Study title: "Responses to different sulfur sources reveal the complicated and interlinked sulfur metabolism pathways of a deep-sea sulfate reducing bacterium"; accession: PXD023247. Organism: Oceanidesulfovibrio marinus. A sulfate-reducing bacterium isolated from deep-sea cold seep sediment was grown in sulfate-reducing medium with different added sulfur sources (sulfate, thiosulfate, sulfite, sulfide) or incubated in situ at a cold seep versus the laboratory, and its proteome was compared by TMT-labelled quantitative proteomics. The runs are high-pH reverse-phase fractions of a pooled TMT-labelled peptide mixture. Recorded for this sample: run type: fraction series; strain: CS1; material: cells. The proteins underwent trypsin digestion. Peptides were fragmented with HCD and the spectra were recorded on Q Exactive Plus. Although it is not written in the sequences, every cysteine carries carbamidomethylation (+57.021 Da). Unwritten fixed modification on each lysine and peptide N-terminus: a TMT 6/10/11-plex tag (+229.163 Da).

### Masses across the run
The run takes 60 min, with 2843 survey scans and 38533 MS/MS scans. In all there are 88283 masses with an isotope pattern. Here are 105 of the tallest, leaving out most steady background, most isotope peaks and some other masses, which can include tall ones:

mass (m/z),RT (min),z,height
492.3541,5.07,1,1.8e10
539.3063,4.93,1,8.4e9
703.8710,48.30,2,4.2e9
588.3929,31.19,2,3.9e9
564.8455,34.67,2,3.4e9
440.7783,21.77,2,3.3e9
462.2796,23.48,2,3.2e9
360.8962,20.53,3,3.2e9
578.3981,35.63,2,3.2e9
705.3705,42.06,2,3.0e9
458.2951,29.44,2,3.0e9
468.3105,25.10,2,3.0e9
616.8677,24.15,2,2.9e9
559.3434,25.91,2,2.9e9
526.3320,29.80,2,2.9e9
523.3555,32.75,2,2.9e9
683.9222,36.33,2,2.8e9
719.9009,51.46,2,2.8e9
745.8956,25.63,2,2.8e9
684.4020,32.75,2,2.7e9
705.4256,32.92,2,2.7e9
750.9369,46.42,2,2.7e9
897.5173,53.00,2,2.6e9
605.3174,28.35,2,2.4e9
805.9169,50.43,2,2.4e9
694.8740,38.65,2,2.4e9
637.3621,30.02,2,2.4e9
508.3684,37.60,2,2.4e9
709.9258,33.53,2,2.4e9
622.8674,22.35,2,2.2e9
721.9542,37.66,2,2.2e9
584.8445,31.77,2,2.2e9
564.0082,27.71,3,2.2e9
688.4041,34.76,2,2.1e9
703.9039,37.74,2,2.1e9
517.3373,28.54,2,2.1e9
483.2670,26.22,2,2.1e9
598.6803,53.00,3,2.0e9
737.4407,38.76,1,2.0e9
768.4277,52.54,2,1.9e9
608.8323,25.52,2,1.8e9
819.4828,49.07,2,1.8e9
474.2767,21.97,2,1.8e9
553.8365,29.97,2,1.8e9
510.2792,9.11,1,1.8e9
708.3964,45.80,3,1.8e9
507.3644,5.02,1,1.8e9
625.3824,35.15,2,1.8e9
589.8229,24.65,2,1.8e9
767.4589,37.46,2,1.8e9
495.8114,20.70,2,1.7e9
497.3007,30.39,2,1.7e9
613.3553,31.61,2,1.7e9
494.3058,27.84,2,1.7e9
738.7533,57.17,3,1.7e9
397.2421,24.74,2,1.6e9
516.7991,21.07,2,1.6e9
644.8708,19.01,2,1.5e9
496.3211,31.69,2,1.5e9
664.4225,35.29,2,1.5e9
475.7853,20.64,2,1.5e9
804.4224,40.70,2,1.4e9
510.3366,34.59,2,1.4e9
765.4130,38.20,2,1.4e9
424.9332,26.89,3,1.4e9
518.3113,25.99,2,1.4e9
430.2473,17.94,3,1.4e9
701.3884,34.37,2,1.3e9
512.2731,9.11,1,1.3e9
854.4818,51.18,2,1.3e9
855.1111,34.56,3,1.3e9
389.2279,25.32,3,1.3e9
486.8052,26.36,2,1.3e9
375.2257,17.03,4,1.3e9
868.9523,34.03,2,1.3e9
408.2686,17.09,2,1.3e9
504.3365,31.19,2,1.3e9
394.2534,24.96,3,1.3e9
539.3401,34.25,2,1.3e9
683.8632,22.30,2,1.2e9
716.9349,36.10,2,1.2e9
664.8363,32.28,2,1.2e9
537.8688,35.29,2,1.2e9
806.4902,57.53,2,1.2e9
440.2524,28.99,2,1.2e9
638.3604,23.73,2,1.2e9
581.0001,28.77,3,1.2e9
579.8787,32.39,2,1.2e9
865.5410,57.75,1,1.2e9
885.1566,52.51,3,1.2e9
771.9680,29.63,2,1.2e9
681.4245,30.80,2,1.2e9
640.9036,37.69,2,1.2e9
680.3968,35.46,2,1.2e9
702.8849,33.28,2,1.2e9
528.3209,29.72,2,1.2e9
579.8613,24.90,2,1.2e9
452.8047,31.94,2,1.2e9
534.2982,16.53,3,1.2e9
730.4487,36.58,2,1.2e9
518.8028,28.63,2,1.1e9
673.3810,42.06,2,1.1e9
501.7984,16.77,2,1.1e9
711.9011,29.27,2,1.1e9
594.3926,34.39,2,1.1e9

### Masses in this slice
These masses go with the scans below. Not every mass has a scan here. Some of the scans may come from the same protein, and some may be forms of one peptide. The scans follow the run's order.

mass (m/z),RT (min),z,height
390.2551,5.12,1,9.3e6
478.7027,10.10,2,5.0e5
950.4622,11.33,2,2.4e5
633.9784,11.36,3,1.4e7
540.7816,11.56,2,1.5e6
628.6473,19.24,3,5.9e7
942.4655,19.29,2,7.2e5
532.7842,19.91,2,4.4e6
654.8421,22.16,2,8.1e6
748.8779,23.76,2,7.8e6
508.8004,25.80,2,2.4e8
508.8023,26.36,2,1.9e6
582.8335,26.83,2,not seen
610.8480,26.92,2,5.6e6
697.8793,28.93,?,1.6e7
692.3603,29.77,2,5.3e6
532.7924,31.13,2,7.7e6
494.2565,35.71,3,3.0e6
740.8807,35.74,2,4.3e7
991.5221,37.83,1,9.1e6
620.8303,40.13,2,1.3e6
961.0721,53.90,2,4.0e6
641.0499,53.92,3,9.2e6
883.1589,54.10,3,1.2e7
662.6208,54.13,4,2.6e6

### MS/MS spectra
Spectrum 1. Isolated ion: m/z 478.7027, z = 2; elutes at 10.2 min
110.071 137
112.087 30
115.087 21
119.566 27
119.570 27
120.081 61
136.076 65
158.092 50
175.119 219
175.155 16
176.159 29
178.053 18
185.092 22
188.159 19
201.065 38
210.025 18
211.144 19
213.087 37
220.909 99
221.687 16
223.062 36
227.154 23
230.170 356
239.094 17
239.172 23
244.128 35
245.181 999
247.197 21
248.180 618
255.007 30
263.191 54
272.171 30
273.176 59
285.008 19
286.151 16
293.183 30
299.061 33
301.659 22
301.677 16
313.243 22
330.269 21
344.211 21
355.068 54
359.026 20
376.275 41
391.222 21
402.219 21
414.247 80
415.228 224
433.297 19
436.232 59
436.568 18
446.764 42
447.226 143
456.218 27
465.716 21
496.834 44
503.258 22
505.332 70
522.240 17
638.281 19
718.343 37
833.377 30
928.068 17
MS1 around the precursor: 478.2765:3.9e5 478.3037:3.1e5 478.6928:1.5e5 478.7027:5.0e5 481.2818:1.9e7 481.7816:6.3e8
Peak labels: no ion series assigned
Candidate sequences: unidentified

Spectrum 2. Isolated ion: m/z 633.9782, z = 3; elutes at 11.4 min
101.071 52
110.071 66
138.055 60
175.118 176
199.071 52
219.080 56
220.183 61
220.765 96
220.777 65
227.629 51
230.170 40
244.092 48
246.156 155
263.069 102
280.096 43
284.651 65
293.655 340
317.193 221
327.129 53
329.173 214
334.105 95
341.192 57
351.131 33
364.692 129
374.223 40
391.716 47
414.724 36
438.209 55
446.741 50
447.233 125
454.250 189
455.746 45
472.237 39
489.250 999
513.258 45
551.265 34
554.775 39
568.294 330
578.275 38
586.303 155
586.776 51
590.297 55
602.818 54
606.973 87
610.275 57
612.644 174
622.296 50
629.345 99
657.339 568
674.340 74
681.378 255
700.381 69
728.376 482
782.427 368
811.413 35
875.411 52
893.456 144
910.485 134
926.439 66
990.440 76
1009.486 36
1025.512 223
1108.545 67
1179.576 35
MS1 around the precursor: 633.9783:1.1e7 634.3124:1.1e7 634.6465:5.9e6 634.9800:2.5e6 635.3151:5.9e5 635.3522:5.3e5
Peak labels: [(101.071, "imm(Q)"), (110.071, "imm(H)"), (175.118, "y1"), (219.080, "int(AM(+15.99))"), (227.629, "y4^2"), (230.170, "whole tag"), (244.092, "int(DQ)"), (246.156, "y2"), (263.069, "int(M(+15.99)D)"), (284.651, "y5^2"), (317.193, "y3"), (334.105, "int(AM(+15.99)D)"), (341.192, "y6^2"), (374.223, "b2"), (391.716, "y7^2"), (446.741, "y8-H2O^2"), (447.233, "y8-NH3^2"), (454.250, "y4"), (455.746, "y8^2"), (489.250, "b3"), (513.258, "y9^2"), (551.265, "y5-NH3"), (554.775, "y10-CH4SO^2"), (568.294, "y5"), (586.303, "b4"), (586.776, "y10^2"), (590.297, "y11-CH4SO^2"), (612.644, "precursor-CH4SO^3"), (622.296, "y11^2"), (629.345, "a5"), (657.339, "b5"), (681.378, "y6"), (700.381, "a6"), (728.376, "b6"), (782.427, "y7"), (811.413, "b7-CH4SO"), (875.411, "b7"), (893.456, "y8-NH3"), (910.485, "y8"), (926.439, "b8-CH4SO"), (990.440, "b8"), (1025.512, "y9"), (1108.545, "y10-CH4SO")]
Candidate sequences:
  GSDPAAM(+15.99)DQTLNHAAR [0.99]

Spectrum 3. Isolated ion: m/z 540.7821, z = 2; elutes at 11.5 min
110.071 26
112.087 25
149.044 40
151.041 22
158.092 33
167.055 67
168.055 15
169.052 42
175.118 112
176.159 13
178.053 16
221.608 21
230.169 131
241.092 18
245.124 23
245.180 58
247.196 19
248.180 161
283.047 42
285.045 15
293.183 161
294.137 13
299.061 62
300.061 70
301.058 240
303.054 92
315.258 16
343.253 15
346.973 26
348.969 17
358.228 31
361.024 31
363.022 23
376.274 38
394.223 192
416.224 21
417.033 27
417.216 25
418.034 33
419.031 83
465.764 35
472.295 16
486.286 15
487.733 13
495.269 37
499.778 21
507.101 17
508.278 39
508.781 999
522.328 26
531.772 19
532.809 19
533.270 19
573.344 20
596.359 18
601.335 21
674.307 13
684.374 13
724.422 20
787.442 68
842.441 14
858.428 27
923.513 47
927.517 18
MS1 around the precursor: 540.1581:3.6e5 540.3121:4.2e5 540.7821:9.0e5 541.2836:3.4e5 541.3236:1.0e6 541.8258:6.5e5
Peak labels: [(112.087, "imm(R-NH3)"), (158.092, "y1-NH3"), (175.118, "y1"), (230.169, "whole tag"), (245.124, "y2-NH3"), (315.258, "a1"), (343.253, "b1"), (416.224, "y4-CH4SO"), (472.295, "b2"), (508.781, "precursor-CH4SO^2"), (531.772, "precursor-H2O^2"), (573.344, "a3"), (601.335, "b3"), (674.307, "y6-CH4SO"), (684.374, "b4-CH4SO"), (842.441, "b6-CH4SO")]
Candidate sequences:
  IEEM(+15.99)ASR [0.90]

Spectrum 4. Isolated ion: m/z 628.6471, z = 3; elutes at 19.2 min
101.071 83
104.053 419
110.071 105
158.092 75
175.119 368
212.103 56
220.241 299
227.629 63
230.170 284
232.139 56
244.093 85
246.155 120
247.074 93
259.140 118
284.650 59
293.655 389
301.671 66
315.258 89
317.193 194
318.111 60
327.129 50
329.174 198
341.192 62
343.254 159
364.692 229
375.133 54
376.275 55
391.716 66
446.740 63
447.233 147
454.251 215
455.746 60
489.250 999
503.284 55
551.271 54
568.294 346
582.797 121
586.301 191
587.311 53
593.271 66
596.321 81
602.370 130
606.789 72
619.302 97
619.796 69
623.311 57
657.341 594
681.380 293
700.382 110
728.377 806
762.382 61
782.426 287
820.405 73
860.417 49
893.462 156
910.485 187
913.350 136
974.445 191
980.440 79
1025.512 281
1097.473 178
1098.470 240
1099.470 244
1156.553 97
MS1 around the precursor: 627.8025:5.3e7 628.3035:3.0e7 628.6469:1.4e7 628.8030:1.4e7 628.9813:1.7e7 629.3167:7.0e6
Against scan 2, the neutral mass is about 15.99 Da lighter. Shared peaks include scan 2's y5^2, y6, y6^2, y7, y7^2, y8, y8^2 and y9. Shifted by that mass: that scan's b8 to 974.445.
Peak labels: [(101.071, "imm(Q)"), (104.053, "imm(M)"), (110.071, "imm(H)"), (158.092, "y1-NH3"), (175.119, "y1"), (227.629, "y4^2"), (230.170, "whole tag"), (244.093, "int(DQ)"), (246.155, "y2"), (247.074, "int(MD)"), (284.650, "y5^2"), (317.193, "y3"), (318.111, "int(AMD)"), (341.192, "y6^2"), (375.133, "int(MDQ)"), (391.716, "y7^2"), (446.740, "y8-H2O^2"), (447.233, "y8-NH3^2"), (454.251, "y4"), (455.746, "y8^2"), (489.250, "b3"), (551.271, "y5-NH3"), (568.294, "y5"), (586.301, "b4"), (657.341, "b5"), (681.380, "y6"), (700.382, "a6"), (728.377, "b6"), (782.426, "y7"), (893.462, "y8-NH3"), (910.485, "y8"), (974.445, "b8"), (1025.512, "y9"), (1156.553, "y10")]
Candidate sequences:
  GSDPAAMDQTLNHAAR [0.99]

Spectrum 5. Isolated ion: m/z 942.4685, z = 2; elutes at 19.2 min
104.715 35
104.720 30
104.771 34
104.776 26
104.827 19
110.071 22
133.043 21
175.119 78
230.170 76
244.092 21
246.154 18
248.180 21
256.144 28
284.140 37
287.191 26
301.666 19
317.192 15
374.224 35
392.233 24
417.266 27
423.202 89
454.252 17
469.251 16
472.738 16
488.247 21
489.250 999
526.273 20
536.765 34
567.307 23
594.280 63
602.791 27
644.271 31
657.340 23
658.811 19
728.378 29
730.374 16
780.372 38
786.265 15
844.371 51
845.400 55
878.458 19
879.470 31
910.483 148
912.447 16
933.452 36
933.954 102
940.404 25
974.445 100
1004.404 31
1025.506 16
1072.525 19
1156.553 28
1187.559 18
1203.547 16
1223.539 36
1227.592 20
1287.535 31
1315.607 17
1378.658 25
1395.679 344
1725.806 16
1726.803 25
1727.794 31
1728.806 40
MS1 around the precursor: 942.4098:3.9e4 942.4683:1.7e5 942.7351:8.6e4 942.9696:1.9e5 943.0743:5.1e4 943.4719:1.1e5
The same neutral mass as scan 4, in a different charge state and at about the same time. The peaks in common include scan 4's b8, y1, y2, y3, y4, y8, y9 and y10.
Peak labels: [(110.071, "imm(H)"), (175.119, "y1"), (230.170, "whole tag"), (244.092, "int(DQ)"), (246.154, "y2"), (287.191, "b1"), (317.192, "y3"), (374.224, "b2"), (454.252, "y4"), (489.250, "b3"), (657.340, "b5"), (728.378, "b6"), (910.483, "y8"), (933.452, "precursor-H2O^2"), (933.954, "precursor-NH3^2"), (974.445, "b8"), (1025.506, "y9"), (1156.553, "y10"), (1203.547, "b10"), (1227.592, "y11"), (1378.658, "y13-NH3"), (1395.679, "y13")]
Candidate sequences:
  GSDPAAMDQTLNHAAR [0.99]

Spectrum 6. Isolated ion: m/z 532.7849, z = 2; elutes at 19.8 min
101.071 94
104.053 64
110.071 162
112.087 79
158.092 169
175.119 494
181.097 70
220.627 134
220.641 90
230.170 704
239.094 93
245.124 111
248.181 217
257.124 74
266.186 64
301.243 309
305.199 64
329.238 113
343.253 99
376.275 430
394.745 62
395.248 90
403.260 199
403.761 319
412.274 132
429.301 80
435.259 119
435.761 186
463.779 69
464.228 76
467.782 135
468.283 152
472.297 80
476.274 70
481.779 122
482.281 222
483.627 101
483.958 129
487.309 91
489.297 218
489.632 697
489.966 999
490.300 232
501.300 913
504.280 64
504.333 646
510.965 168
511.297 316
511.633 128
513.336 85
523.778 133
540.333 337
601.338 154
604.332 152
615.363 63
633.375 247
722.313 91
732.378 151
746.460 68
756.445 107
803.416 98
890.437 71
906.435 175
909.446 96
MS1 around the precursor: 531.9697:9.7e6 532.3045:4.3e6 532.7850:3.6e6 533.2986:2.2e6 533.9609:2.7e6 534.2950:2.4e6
Compared with scan 3, the neutral mass is about 15.99 Da lighter. Recurring here: scan 3's b1, b2, b3 and y1.
Peak labels: [(104.053, "imm(M)"), (112.087, "imm(R-NH3)"), (158.092, "y1-NH3"), (175.119, "y1"), (230.170, "whole tag"), (245.124, "y2-NH3"), (343.253, "b1"), (464.228, "y4"), (472.297, "b2"), (523.778, "precursor-H2O^2"), (601.338, "b3"), (722.313, "y6"), (732.378, "b4"), (803.416, "b5")]
Candidate sequences:
  IEEMASR [0.90]

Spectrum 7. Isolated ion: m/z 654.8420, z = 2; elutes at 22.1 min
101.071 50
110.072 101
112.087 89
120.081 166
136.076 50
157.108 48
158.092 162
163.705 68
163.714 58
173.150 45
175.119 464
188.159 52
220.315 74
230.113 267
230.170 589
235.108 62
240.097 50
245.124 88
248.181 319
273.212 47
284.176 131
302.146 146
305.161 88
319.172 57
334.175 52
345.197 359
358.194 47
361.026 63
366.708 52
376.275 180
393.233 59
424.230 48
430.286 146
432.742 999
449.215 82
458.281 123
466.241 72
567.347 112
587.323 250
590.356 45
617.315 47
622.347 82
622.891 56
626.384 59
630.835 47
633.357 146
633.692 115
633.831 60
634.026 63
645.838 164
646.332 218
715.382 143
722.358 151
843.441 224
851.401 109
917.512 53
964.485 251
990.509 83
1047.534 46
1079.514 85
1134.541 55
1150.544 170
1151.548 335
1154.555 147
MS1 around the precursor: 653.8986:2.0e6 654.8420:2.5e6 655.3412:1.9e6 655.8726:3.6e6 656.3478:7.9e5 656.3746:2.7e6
Peak labels: [(101.071, "imm(Q)"), (112.087, "imm(R-NH3)"), (120.081, "imm(F)"), (157.108, "y1-H2O"), (158.092, "y1-NH3"), (175.119, "y1"), (230.170, "whole tag"), (245.124, "y2-NH3"), (302.146, "y3-NH3"), (319.172, "y3"), (345.197, "b1"), (430.286, "a2"), (449.215, "y4-NH3"), (458.281, "b2"), (466.241, "y4"), (587.323, "b3"), (645.838, "precursor-H2O^2"), (646.332, "precursor-NH3^2"), (715.382, "b4"), (722.358, "y6"), (843.441, "b5"), (851.401, "y7"), (964.485, "y8"), (990.509, "b6"), (1047.534, "b7")]
Candidate sequences:
  DIEQQFGSR [0.99]

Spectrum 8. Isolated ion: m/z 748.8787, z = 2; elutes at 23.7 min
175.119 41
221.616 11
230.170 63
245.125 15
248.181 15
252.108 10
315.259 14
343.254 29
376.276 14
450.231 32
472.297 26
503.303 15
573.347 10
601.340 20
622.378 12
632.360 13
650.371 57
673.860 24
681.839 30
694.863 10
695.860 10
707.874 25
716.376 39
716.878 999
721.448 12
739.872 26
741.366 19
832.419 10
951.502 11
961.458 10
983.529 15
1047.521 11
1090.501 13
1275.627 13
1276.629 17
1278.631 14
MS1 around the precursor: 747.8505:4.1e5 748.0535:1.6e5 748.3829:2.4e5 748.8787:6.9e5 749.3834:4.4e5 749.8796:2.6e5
Peak labels: [(175.119, "y1"), (230.170, "whole tag"), (245.125, "y2-NH3"), (315.259, "a1"), (343.254, "b1"), (450.231, "y4"), (472.297, "b2"), (573.347, "a3"), (601.340, "b3"), (716.878, "precursor-CH4SO^2"), (739.872, "precursor-H2O^2"), (832.419, "y8-CH4SO"), (961.458, "y9-CH4SO"), (983.529, "b7-CH4SO"), (1047.521, "b7"), (1090.501, "y10-CH4SO")]
Candidate sequences:
  LEEM(+15.99)LGESTSR [0.90]

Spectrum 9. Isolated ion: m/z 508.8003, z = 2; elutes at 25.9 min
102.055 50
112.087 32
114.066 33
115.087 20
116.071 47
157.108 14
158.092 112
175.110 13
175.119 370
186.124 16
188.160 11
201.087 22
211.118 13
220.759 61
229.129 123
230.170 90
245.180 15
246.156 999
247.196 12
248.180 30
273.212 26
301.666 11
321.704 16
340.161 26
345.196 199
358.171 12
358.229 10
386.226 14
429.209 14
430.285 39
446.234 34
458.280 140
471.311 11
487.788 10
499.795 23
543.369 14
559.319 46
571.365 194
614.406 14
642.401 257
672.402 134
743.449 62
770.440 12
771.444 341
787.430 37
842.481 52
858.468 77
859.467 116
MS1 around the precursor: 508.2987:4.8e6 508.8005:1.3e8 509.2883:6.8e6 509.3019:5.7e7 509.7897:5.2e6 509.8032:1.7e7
Peak labels: [(102.055, "imm(E)"), (112.087, "imm(R-NH3)"), (157.108, "y1-H2O"), (158.092, "y1-NH3"), (175.119, "y1"), (201.087, "int(AE)"), (229.129, "y2-NH3"), (230.170, "whole tag"), (246.156, "y2"), (345.196, "b1"), (358.171, "y3-NH3"), (429.209, "y4-NH3"), (430.285, "a2"), (446.234, "y4"), (458.280, "b2"), (499.795, "precursor-H2O^2"), (543.369, "a3"), (559.319, "y5"), (571.365, "b3"), (614.406, "a4"), (642.401, "b4"), (672.402, "y6"), (743.449, "a5"), (771.444, "b5"), (842.481, "b6")]
Candidate sequences:
  DILAEAR [0.99]

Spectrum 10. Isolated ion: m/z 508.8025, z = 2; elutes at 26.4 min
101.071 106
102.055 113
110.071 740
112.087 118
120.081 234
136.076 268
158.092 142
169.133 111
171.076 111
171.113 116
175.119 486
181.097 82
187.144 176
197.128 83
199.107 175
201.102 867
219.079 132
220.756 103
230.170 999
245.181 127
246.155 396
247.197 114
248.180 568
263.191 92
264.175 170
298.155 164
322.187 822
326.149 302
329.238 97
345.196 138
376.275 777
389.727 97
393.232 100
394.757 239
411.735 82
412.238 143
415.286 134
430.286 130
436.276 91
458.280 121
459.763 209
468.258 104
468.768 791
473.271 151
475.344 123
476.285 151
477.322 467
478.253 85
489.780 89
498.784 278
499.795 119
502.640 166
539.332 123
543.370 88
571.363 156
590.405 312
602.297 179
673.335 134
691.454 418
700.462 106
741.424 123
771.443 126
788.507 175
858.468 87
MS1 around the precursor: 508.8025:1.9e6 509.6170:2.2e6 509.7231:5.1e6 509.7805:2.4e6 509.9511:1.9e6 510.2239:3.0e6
Same precursor as scan 9. Recurring here: that scan's b1, b2, b3, b5, y1 and y2.
Peak labels: [(102.055, "imm(E)"), (112.087, "imm(R-NH3)"), (158.092, "y1-NH3"), (175.119, "y1"), (230.170, "whole tag"), (246.155, "y2"), (345.196, "b1"), (430.286, "a2"), (458.280, "b2"), (499.795, "precursor-H2O^2"), (543.370, "a3"), (571.363, "b3"), (771.443, "b5")]
Candidate sequences:
  DILAEAR [0.90]

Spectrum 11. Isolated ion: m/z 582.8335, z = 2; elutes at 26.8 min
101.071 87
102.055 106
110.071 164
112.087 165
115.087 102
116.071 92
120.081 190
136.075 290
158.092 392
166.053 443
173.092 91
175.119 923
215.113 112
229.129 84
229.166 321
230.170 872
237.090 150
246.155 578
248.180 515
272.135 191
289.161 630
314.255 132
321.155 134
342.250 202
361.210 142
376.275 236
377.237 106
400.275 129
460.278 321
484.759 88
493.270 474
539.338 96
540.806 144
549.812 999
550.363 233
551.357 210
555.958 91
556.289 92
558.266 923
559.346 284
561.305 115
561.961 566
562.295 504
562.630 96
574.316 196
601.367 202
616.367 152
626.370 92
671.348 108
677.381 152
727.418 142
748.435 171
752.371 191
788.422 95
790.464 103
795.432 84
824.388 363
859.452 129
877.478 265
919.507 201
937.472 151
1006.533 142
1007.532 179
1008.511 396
Peak labels: [(102.055, "imm(E)"), (112.087, "imm(R-NH3)"), (120.081, "imm(F)"), (158.092, "y1-NH3"), (175.119, "y1"), (229.129, "y2-NH3"), (230.170, "whole tag"), (246.155, "y2"), (377.237, "b1"), (574.316, "precursor-NH3^2"), (677.381, "b5"), (788.422, "y8"), (790.464, "b6"), (919.507, "b7")]
Candidate sequences:
  FAATGIEAR [0.99]

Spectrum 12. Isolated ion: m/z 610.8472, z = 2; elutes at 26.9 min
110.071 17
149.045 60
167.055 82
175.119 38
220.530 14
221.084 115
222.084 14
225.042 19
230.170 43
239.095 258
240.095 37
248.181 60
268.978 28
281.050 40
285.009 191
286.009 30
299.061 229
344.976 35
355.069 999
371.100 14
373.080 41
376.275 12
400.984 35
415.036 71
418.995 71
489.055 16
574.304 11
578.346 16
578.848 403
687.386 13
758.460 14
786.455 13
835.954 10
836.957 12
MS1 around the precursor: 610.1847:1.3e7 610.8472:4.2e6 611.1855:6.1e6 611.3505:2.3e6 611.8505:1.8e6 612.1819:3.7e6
Peak labels: [(175.119, "y1"), (230.170, "whole tag"), (574.304, "b3"), (578.848, "precursor-CH4SO^2"), (687.386, "b4"), (758.460, "a5"), (786.455, "b5")]
Candidate sequences:
  SQELVM(+15.99)LR [0.90]

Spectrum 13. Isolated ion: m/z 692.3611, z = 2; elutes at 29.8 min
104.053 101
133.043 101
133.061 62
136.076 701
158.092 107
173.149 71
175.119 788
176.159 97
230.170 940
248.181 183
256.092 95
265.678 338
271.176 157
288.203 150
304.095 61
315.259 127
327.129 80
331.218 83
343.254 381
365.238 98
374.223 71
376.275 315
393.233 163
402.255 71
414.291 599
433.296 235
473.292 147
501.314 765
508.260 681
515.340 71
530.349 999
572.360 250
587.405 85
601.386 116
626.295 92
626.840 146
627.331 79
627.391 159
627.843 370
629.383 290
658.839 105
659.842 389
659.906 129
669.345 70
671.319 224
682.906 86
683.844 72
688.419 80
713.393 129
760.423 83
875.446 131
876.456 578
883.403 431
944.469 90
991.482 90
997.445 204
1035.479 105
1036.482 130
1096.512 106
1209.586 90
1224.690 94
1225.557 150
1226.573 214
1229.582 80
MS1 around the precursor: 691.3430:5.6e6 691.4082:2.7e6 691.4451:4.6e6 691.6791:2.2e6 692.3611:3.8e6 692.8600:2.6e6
Peak labels: [(136.076, "imm(Y)"), (158.092, "y1-NH3"), (175.119, "y1"), (230.170, "whole tag"), (271.176, "y2-NH3"), (288.203, "y2"), (327.129, "int(PDN)"), (365.238, "a1"), (393.233, "b1"), (501.314, "y4"), (508.260, "b2"), (671.319, "b3"), (683.844, "precursor-NH3^2"), (713.393, "y6"), (876.456, "y7"), (883.403, "b5"), (991.482, "y8"), (997.445, "b6"), (1096.512, "b7")]
Candidate sequences:
  YDYPDNVLR [0.99]

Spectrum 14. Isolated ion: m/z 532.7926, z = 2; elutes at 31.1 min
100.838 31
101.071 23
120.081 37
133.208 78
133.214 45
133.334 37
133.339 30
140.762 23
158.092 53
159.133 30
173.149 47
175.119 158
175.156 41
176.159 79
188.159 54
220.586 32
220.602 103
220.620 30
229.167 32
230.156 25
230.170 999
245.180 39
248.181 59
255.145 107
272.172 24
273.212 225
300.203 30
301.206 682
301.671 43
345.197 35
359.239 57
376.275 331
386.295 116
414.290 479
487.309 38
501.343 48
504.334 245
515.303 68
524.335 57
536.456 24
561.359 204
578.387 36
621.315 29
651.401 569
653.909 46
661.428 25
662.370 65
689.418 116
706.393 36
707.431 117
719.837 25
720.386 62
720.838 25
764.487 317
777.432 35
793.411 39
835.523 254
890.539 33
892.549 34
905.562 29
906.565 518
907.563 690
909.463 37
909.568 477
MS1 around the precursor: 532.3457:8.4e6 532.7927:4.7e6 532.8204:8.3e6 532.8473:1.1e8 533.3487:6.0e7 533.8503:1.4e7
Peak labels: [(120.081, "imm(F)"), (158.092, "y1-NH3"), (175.119, "y1"), (230.170, "whole tag"), (255.145, "y2-NH3"), (272.172, "y2"), (345.197, "b1"), (487.309, "a3"), (515.303, "b3"), (621.315, "y5"), (662.370, "b4"), (720.386, "y6"), (793.411, "b5")]
Candidate sequences:
  DVAFMPR [0.90]

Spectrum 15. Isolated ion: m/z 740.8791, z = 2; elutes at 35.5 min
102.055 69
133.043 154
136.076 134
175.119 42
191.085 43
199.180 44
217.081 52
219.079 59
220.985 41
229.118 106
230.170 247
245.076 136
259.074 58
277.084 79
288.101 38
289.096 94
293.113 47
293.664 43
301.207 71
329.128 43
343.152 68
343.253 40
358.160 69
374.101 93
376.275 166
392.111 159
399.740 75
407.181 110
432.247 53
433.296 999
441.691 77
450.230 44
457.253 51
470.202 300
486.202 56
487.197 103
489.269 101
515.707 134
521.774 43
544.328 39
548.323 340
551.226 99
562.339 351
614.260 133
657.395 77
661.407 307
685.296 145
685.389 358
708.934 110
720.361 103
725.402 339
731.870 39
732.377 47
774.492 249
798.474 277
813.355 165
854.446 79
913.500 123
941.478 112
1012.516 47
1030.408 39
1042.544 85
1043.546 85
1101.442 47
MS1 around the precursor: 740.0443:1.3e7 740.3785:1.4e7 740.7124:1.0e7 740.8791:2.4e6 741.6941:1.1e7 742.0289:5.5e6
Against scan 8, this peptide measures about 16.00 Da lighter. Shared peaks include that scan's b1, y1 and y4.
Peak labels: [(102.055, "imm(E)"), (175.119, "y1"), (230.170, "whole tag"), (343.253, "b1"), (450.230, "y4"), (731.870, "precursor-H2O^2"), (732.377, "b4")]
Candidate sequences:
  LEEMLGESTSR [0.90]
Another precursor seems to contribute: AM(+15.99)GPVIDEM(+15.99)ASEYEGK [z=3] - y1 376.275, y2 433.296, y3 562.339, y4 725.402, y5 854.446, y6 941.478, y7 1012.516

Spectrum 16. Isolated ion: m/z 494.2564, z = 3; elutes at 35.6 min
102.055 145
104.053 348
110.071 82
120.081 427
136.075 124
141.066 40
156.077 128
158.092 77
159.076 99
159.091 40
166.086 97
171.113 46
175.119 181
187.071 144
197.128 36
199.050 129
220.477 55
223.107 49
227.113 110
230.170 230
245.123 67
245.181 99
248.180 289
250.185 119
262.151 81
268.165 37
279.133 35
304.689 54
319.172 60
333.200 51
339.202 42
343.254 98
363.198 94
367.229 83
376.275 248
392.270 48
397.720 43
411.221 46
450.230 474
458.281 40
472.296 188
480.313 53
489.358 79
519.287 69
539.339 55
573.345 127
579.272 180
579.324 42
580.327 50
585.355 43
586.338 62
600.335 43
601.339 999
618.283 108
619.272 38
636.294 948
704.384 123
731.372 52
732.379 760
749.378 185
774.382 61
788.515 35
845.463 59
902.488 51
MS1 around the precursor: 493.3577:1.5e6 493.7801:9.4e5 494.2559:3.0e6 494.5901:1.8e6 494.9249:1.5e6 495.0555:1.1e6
The same neutral mass as scan 15, at another charge and at about the same time. Shared peaks include scan 15's b1, b4, y1 and y4.
Peak labels: [(102.055, "imm(E)"), (104.053, "imm(M)"), (158.092, "y1-NH3"), (159.076, "int(GE-CO)"), (171.113, "int(LG)"), (175.119, "y1"), (187.071, "int(GE)"), (230.170, "whole tag"), (245.123, "y2-NH3"), (262.151, "y2"), (343.254, "b1"), (363.198, "y3"), (450.230, "y4"), (472.296, "b2"), (573.345, "a3"), (579.272, "y5"), (601.339, "b3"), (618.283, "y6-H2O"), (619.272, "y6-NH3"), (636.294, "y6"), (704.384, "a4"), (731.372, "y7-H2O"), (732.379, "b4"), (749.378, "y7"), (845.463, "b5"), (902.488, "b6")]
Candidate sequences:
  LEEMLGESTSR [0.99]

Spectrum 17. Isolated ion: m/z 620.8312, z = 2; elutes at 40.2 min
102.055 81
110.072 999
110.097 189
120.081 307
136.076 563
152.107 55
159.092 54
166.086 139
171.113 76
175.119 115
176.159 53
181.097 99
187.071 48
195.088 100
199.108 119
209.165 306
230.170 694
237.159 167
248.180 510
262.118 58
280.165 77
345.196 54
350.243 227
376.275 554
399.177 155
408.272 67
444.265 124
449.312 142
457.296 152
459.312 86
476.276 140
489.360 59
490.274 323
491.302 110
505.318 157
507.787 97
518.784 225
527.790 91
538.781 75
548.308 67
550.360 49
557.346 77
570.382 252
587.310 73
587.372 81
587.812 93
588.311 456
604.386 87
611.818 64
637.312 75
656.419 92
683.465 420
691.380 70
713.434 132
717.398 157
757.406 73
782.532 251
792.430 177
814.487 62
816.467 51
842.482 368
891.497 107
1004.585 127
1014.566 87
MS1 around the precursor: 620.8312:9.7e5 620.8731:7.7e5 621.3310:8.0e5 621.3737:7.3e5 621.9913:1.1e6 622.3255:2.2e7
Peak labels: [(102.055, "imm(E)"), (110.072, "imm(H)"), (159.092, "imm(W)"), (230.170, "whole tag"), (262.118, "y2"), (399.177, "y3"), (444.265, "b2"), (490.274, "b7^2"), (518.784, "b8^2"), (557.346, "b3"), (611.818, "precursor-H2O^2"), (656.419, "b4"), (713.434, "b5"), (814.487, "a6"), (842.482, "b6")]
Candidate sequences:
  VDLVGEHGW [0.99]

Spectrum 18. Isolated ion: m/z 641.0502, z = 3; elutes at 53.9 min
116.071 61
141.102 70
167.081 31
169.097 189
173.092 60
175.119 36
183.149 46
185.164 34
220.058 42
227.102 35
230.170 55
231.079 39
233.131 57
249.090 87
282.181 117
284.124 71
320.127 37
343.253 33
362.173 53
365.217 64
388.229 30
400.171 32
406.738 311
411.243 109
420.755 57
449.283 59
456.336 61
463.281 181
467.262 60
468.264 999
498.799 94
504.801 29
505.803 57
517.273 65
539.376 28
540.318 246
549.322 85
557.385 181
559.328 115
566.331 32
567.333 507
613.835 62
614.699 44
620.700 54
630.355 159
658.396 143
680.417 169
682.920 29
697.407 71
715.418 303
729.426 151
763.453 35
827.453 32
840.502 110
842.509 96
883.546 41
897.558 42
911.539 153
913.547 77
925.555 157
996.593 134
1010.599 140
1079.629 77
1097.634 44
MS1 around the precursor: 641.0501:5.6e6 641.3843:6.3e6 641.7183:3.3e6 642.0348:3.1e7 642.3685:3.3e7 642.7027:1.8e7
Peak labels: [(175.119, "y1"), (230.170, "whole tag"), (282.181, "int(PAL)"), (284.124, "int(PEG)"), (343.253, "b1"), (365.217, "y6^2"), (388.229, "y3"), (456.336, "b2"), (505.803, "y9^2"), (517.273, "y4"), (539.376, "b3-H2O"), (557.385, "b3"), (630.355, "y5"), (729.426, "y6"), (840.502, "b6"), (842.509, "y7"), (883.546, "a7"), (911.539, "b7"), (913.547, "y8"), (1010.599, "y9"), (1079.629, "b9")]
Candidate sequences:
  ILTPEGAPALVLENVR [0.99]

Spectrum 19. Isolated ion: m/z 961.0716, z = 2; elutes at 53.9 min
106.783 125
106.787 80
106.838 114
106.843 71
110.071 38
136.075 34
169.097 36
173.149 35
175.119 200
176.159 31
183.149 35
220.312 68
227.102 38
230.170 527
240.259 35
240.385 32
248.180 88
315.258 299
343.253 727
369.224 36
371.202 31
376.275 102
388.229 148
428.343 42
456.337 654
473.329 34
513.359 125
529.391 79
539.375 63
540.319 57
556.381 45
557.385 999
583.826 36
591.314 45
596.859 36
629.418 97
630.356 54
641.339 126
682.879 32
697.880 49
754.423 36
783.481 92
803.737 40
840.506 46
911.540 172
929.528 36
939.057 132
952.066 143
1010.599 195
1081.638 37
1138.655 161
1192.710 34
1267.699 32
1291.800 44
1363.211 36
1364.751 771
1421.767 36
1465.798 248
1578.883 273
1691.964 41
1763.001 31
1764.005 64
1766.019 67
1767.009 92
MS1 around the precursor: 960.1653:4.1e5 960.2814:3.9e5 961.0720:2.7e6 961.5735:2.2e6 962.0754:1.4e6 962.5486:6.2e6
Same neutral mass as scan 18, in a different charge state and at about the same time. Shared peaks include that scan's b2, b3, b6, b7, y1, y3, y5 and y9.
Peak labels: [(169.097, "int(AP)"), (175.119, "y1"), (227.102, "int(PE)"), (230.170, "whole tag"), (315.258, "a1"), (343.253, "b1"), (371.202, "y3-NH3"), (388.229, "y3"), (428.343, "a2"), (456.337, "b2"), (529.391, "a3"), (539.375, "b3-H2O"), (557.385, "b3"), (630.356, "y5"), (682.879, "y13^2"), (783.481, "b5"), (840.506, "b6"), (911.540, "b7"), (952.066, "precursor-H2O^2"), (1010.599, "y9"), (1081.638, "y10"), (1138.655, "y11"), (1192.710, "b10"), (1267.699, "y12"), (1364.751, "y13"), (1465.798, "y14"), (1578.883, "y15")]
Candidate sequences:
  ILTPEGAPALVLENVR [0.99]

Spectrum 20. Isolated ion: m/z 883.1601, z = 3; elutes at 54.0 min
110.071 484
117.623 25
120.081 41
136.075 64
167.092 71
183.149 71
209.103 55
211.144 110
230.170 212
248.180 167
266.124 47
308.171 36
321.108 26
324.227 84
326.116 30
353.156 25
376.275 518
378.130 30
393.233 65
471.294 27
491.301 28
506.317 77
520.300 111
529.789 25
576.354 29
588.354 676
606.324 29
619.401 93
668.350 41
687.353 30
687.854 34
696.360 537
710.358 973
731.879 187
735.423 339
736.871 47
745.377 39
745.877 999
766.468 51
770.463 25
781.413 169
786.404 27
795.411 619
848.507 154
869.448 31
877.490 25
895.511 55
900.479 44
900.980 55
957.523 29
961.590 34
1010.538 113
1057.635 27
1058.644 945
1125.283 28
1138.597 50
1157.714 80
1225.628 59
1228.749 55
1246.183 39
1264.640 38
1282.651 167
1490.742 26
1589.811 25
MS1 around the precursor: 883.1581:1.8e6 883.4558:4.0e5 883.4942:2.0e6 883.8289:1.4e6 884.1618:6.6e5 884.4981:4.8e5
Peak labels: [(110.071, "imm(H)"), (120.081, "imm(F)"), (136.075, "imm(Y)"), (183.149, "int(PI-CO)"), (209.103, "int(HA)"), (211.144, "int(PI)"), (230.170, "whole tag"), (266.124, "int(GHA)"), (308.171, "int(HAV)"), (324.227, "int(PII)"), (353.156, "int(SGHA)"), (376.275, "y1"), (393.233, "b1"), (471.294, "int(PIIF)"), (491.301, "y2"), (506.317, "b2"), (588.354, "y3"), (619.401, "b3"), (710.358, "b10^2"), (735.423, "y4"), (736.871, "b11-H2O^2"), (745.877, "b11^2"), (766.468, "b4"), (786.404, "b12-H2O^2"), (795.411, "b12^2"), (848.507, "y5"), (895.511, "b5"), (900.479, "b14^2"), (900.980, "b14^2 isotope"), (961.590, "y6"), (1010.538, "b6"), (1058.644, "y7"), (1138.597, "b7"), (1157.714, "y8"), (1225.628, "b8"), (1228.749, "y9"), (1264.640, "b9-H2O"), (1282.651, "b9"), (1490.742, "b11"), (1589.811, "b12")]
Candidate sequences:
  YIIFEDQSGHAVPIIFPDK [0.99]

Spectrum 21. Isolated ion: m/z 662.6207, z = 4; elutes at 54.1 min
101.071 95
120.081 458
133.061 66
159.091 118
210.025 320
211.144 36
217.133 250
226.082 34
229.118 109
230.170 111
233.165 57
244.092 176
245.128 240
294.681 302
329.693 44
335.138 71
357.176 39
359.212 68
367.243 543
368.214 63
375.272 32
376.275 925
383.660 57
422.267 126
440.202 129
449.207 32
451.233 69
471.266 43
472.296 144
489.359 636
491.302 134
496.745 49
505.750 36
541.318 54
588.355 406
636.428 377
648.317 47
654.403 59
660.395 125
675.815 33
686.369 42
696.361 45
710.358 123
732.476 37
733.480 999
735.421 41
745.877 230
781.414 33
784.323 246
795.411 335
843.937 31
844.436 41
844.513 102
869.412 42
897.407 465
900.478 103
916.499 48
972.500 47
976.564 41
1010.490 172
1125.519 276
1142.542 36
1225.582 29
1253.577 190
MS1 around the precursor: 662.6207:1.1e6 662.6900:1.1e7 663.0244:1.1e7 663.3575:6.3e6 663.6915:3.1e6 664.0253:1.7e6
Same neutral mass as scan 20, in a different charge state and at about the same time. Recurring here: that scan's b10^2, b11^2, b12^2, b14^2, y1, y2, y3 and y4.
Peak labels: [(101.071, "imm(Q)"), (120.081, "imm(F)"), (230.170, "whole tag"), (294.681, "y3^2"), (359.212, "y4-H2O^2"), (368.214, "y4^2"), (376.275, "y1"), (472.296, "y6-H2O^2"), (491.302, "y2"), (588.355, "y3"), (710.358, "b10^2"), (735.421, "y4"), (745.877, "b11^2"), (795.411, "b12^2"), (843.937, "b13^2"), (844.436, "b13^2 isotope"), (900.478, "b14^2")]
Candidate sequences:
  YIIFEDQSGHAVPIIFPDK [0.99]

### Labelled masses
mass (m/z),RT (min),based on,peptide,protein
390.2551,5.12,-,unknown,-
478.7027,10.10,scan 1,unknown,-
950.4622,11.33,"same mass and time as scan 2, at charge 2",GSDPAAM(+15.99)DQTLNHAAR,Universal stress protein (A0A6P1ZK66)
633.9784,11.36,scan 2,GSDPAAM(+15.99)DQTLNHAAR,Universal stress protein (A0A6P1ZK66)
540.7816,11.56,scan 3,IEEM(+15.99)ASR,Uncharacterized protein (A0A6P1ZIJ4)
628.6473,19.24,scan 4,GSDPAAMDQTLNHAAR,Universal stress protein (A0A6P1ZK66)
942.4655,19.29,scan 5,GSDPAAMDQTLNHAAR,Universal stress protein (A0A6P1ZK66)
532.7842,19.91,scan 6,IEEMASR,Uncharacterized protein (A0A6P1ZIJ4)
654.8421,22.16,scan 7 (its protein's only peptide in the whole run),DIEQQFGSR,DUF2339 domain-containing protein (A0ABX6NHT6) (rests on one peptide)
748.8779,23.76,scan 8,LEEM(+15.99)LGESTSR,Universal stress protein (A0A6P1ZK66)
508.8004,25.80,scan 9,DILAEAR,Universal stress protein (A0A6P1ZK66)
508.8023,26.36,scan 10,DILAEAR,Universal stress protein (A0A6P1ZK66)
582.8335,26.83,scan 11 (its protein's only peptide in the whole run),FAATGIEAR,ABC transporter permease (A0ABX6NJR3) (rests on one peptide)
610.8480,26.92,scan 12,SQELVM(+15.99)LR,pcm
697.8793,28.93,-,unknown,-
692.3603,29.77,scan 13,YDYPDNVLR,Uncharacterized protein (A0A6P1ZIJ4)
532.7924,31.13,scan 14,DVAFMPR,Peptidoglycan binding domain-containing protein (A0ABX6NE79)
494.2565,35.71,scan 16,LEEMLGESTSR,Universal stress protein (A0A6P1ZK66)
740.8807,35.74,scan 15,LEEMLGESTSR,Universal stress protein (A0A6P1ZK66)
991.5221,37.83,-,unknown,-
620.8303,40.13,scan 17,VDLVGEHGW,pcm
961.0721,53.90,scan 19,ILTPEGAPALVLENVR,Peptidoglycan binding domain-containing protein (A0ABX6NE79)
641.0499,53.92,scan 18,ILTPEGAPALVLENVR,Peptidoglycan binding domain-containing protein (A0ABX6NE79)
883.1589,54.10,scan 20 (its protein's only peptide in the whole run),YIIFEDQSGHAVPIIFPDK,Uncharacterized protein (A0ABX6NFD8) (rests on one peptide)
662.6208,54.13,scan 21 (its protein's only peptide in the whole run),YIIFEDQSGHAVPIIFPDK,Uncharacterized protein (A0ABX6NFD8) (rests on one peptide)

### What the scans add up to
- Scans 2, 4, 5, 8, 9, 10, 15 and 16: 3 peptides of Universal stress protein (DQK91_04860, A0A6P1ZK66). These scans cover residues 85-91, 108-118 and 180-195 of its 270 residues.
- Scans 3, 6 and 13: 2 peptides of Uncharacterized protein (DQK91_08585, A0A6P1ZIJ4). These scans cover residues 89-97 and 147-153 of its 284 residues.
- Scans 12 and 17: 2 peptides of Protein-L-isoaspartate O-methyltransferase (pcm, A0ABX6NDH7). These scans cover residues 183-190 and 207-215 of its 215 residues.
- Scans 14, 18 and 19: 2 peptides of Peptidoglycan binding domain-containing protein (E8L03_08195, A0ABX6NE79). These scans cover residues 458-473 and 479-485 of its 670 residues.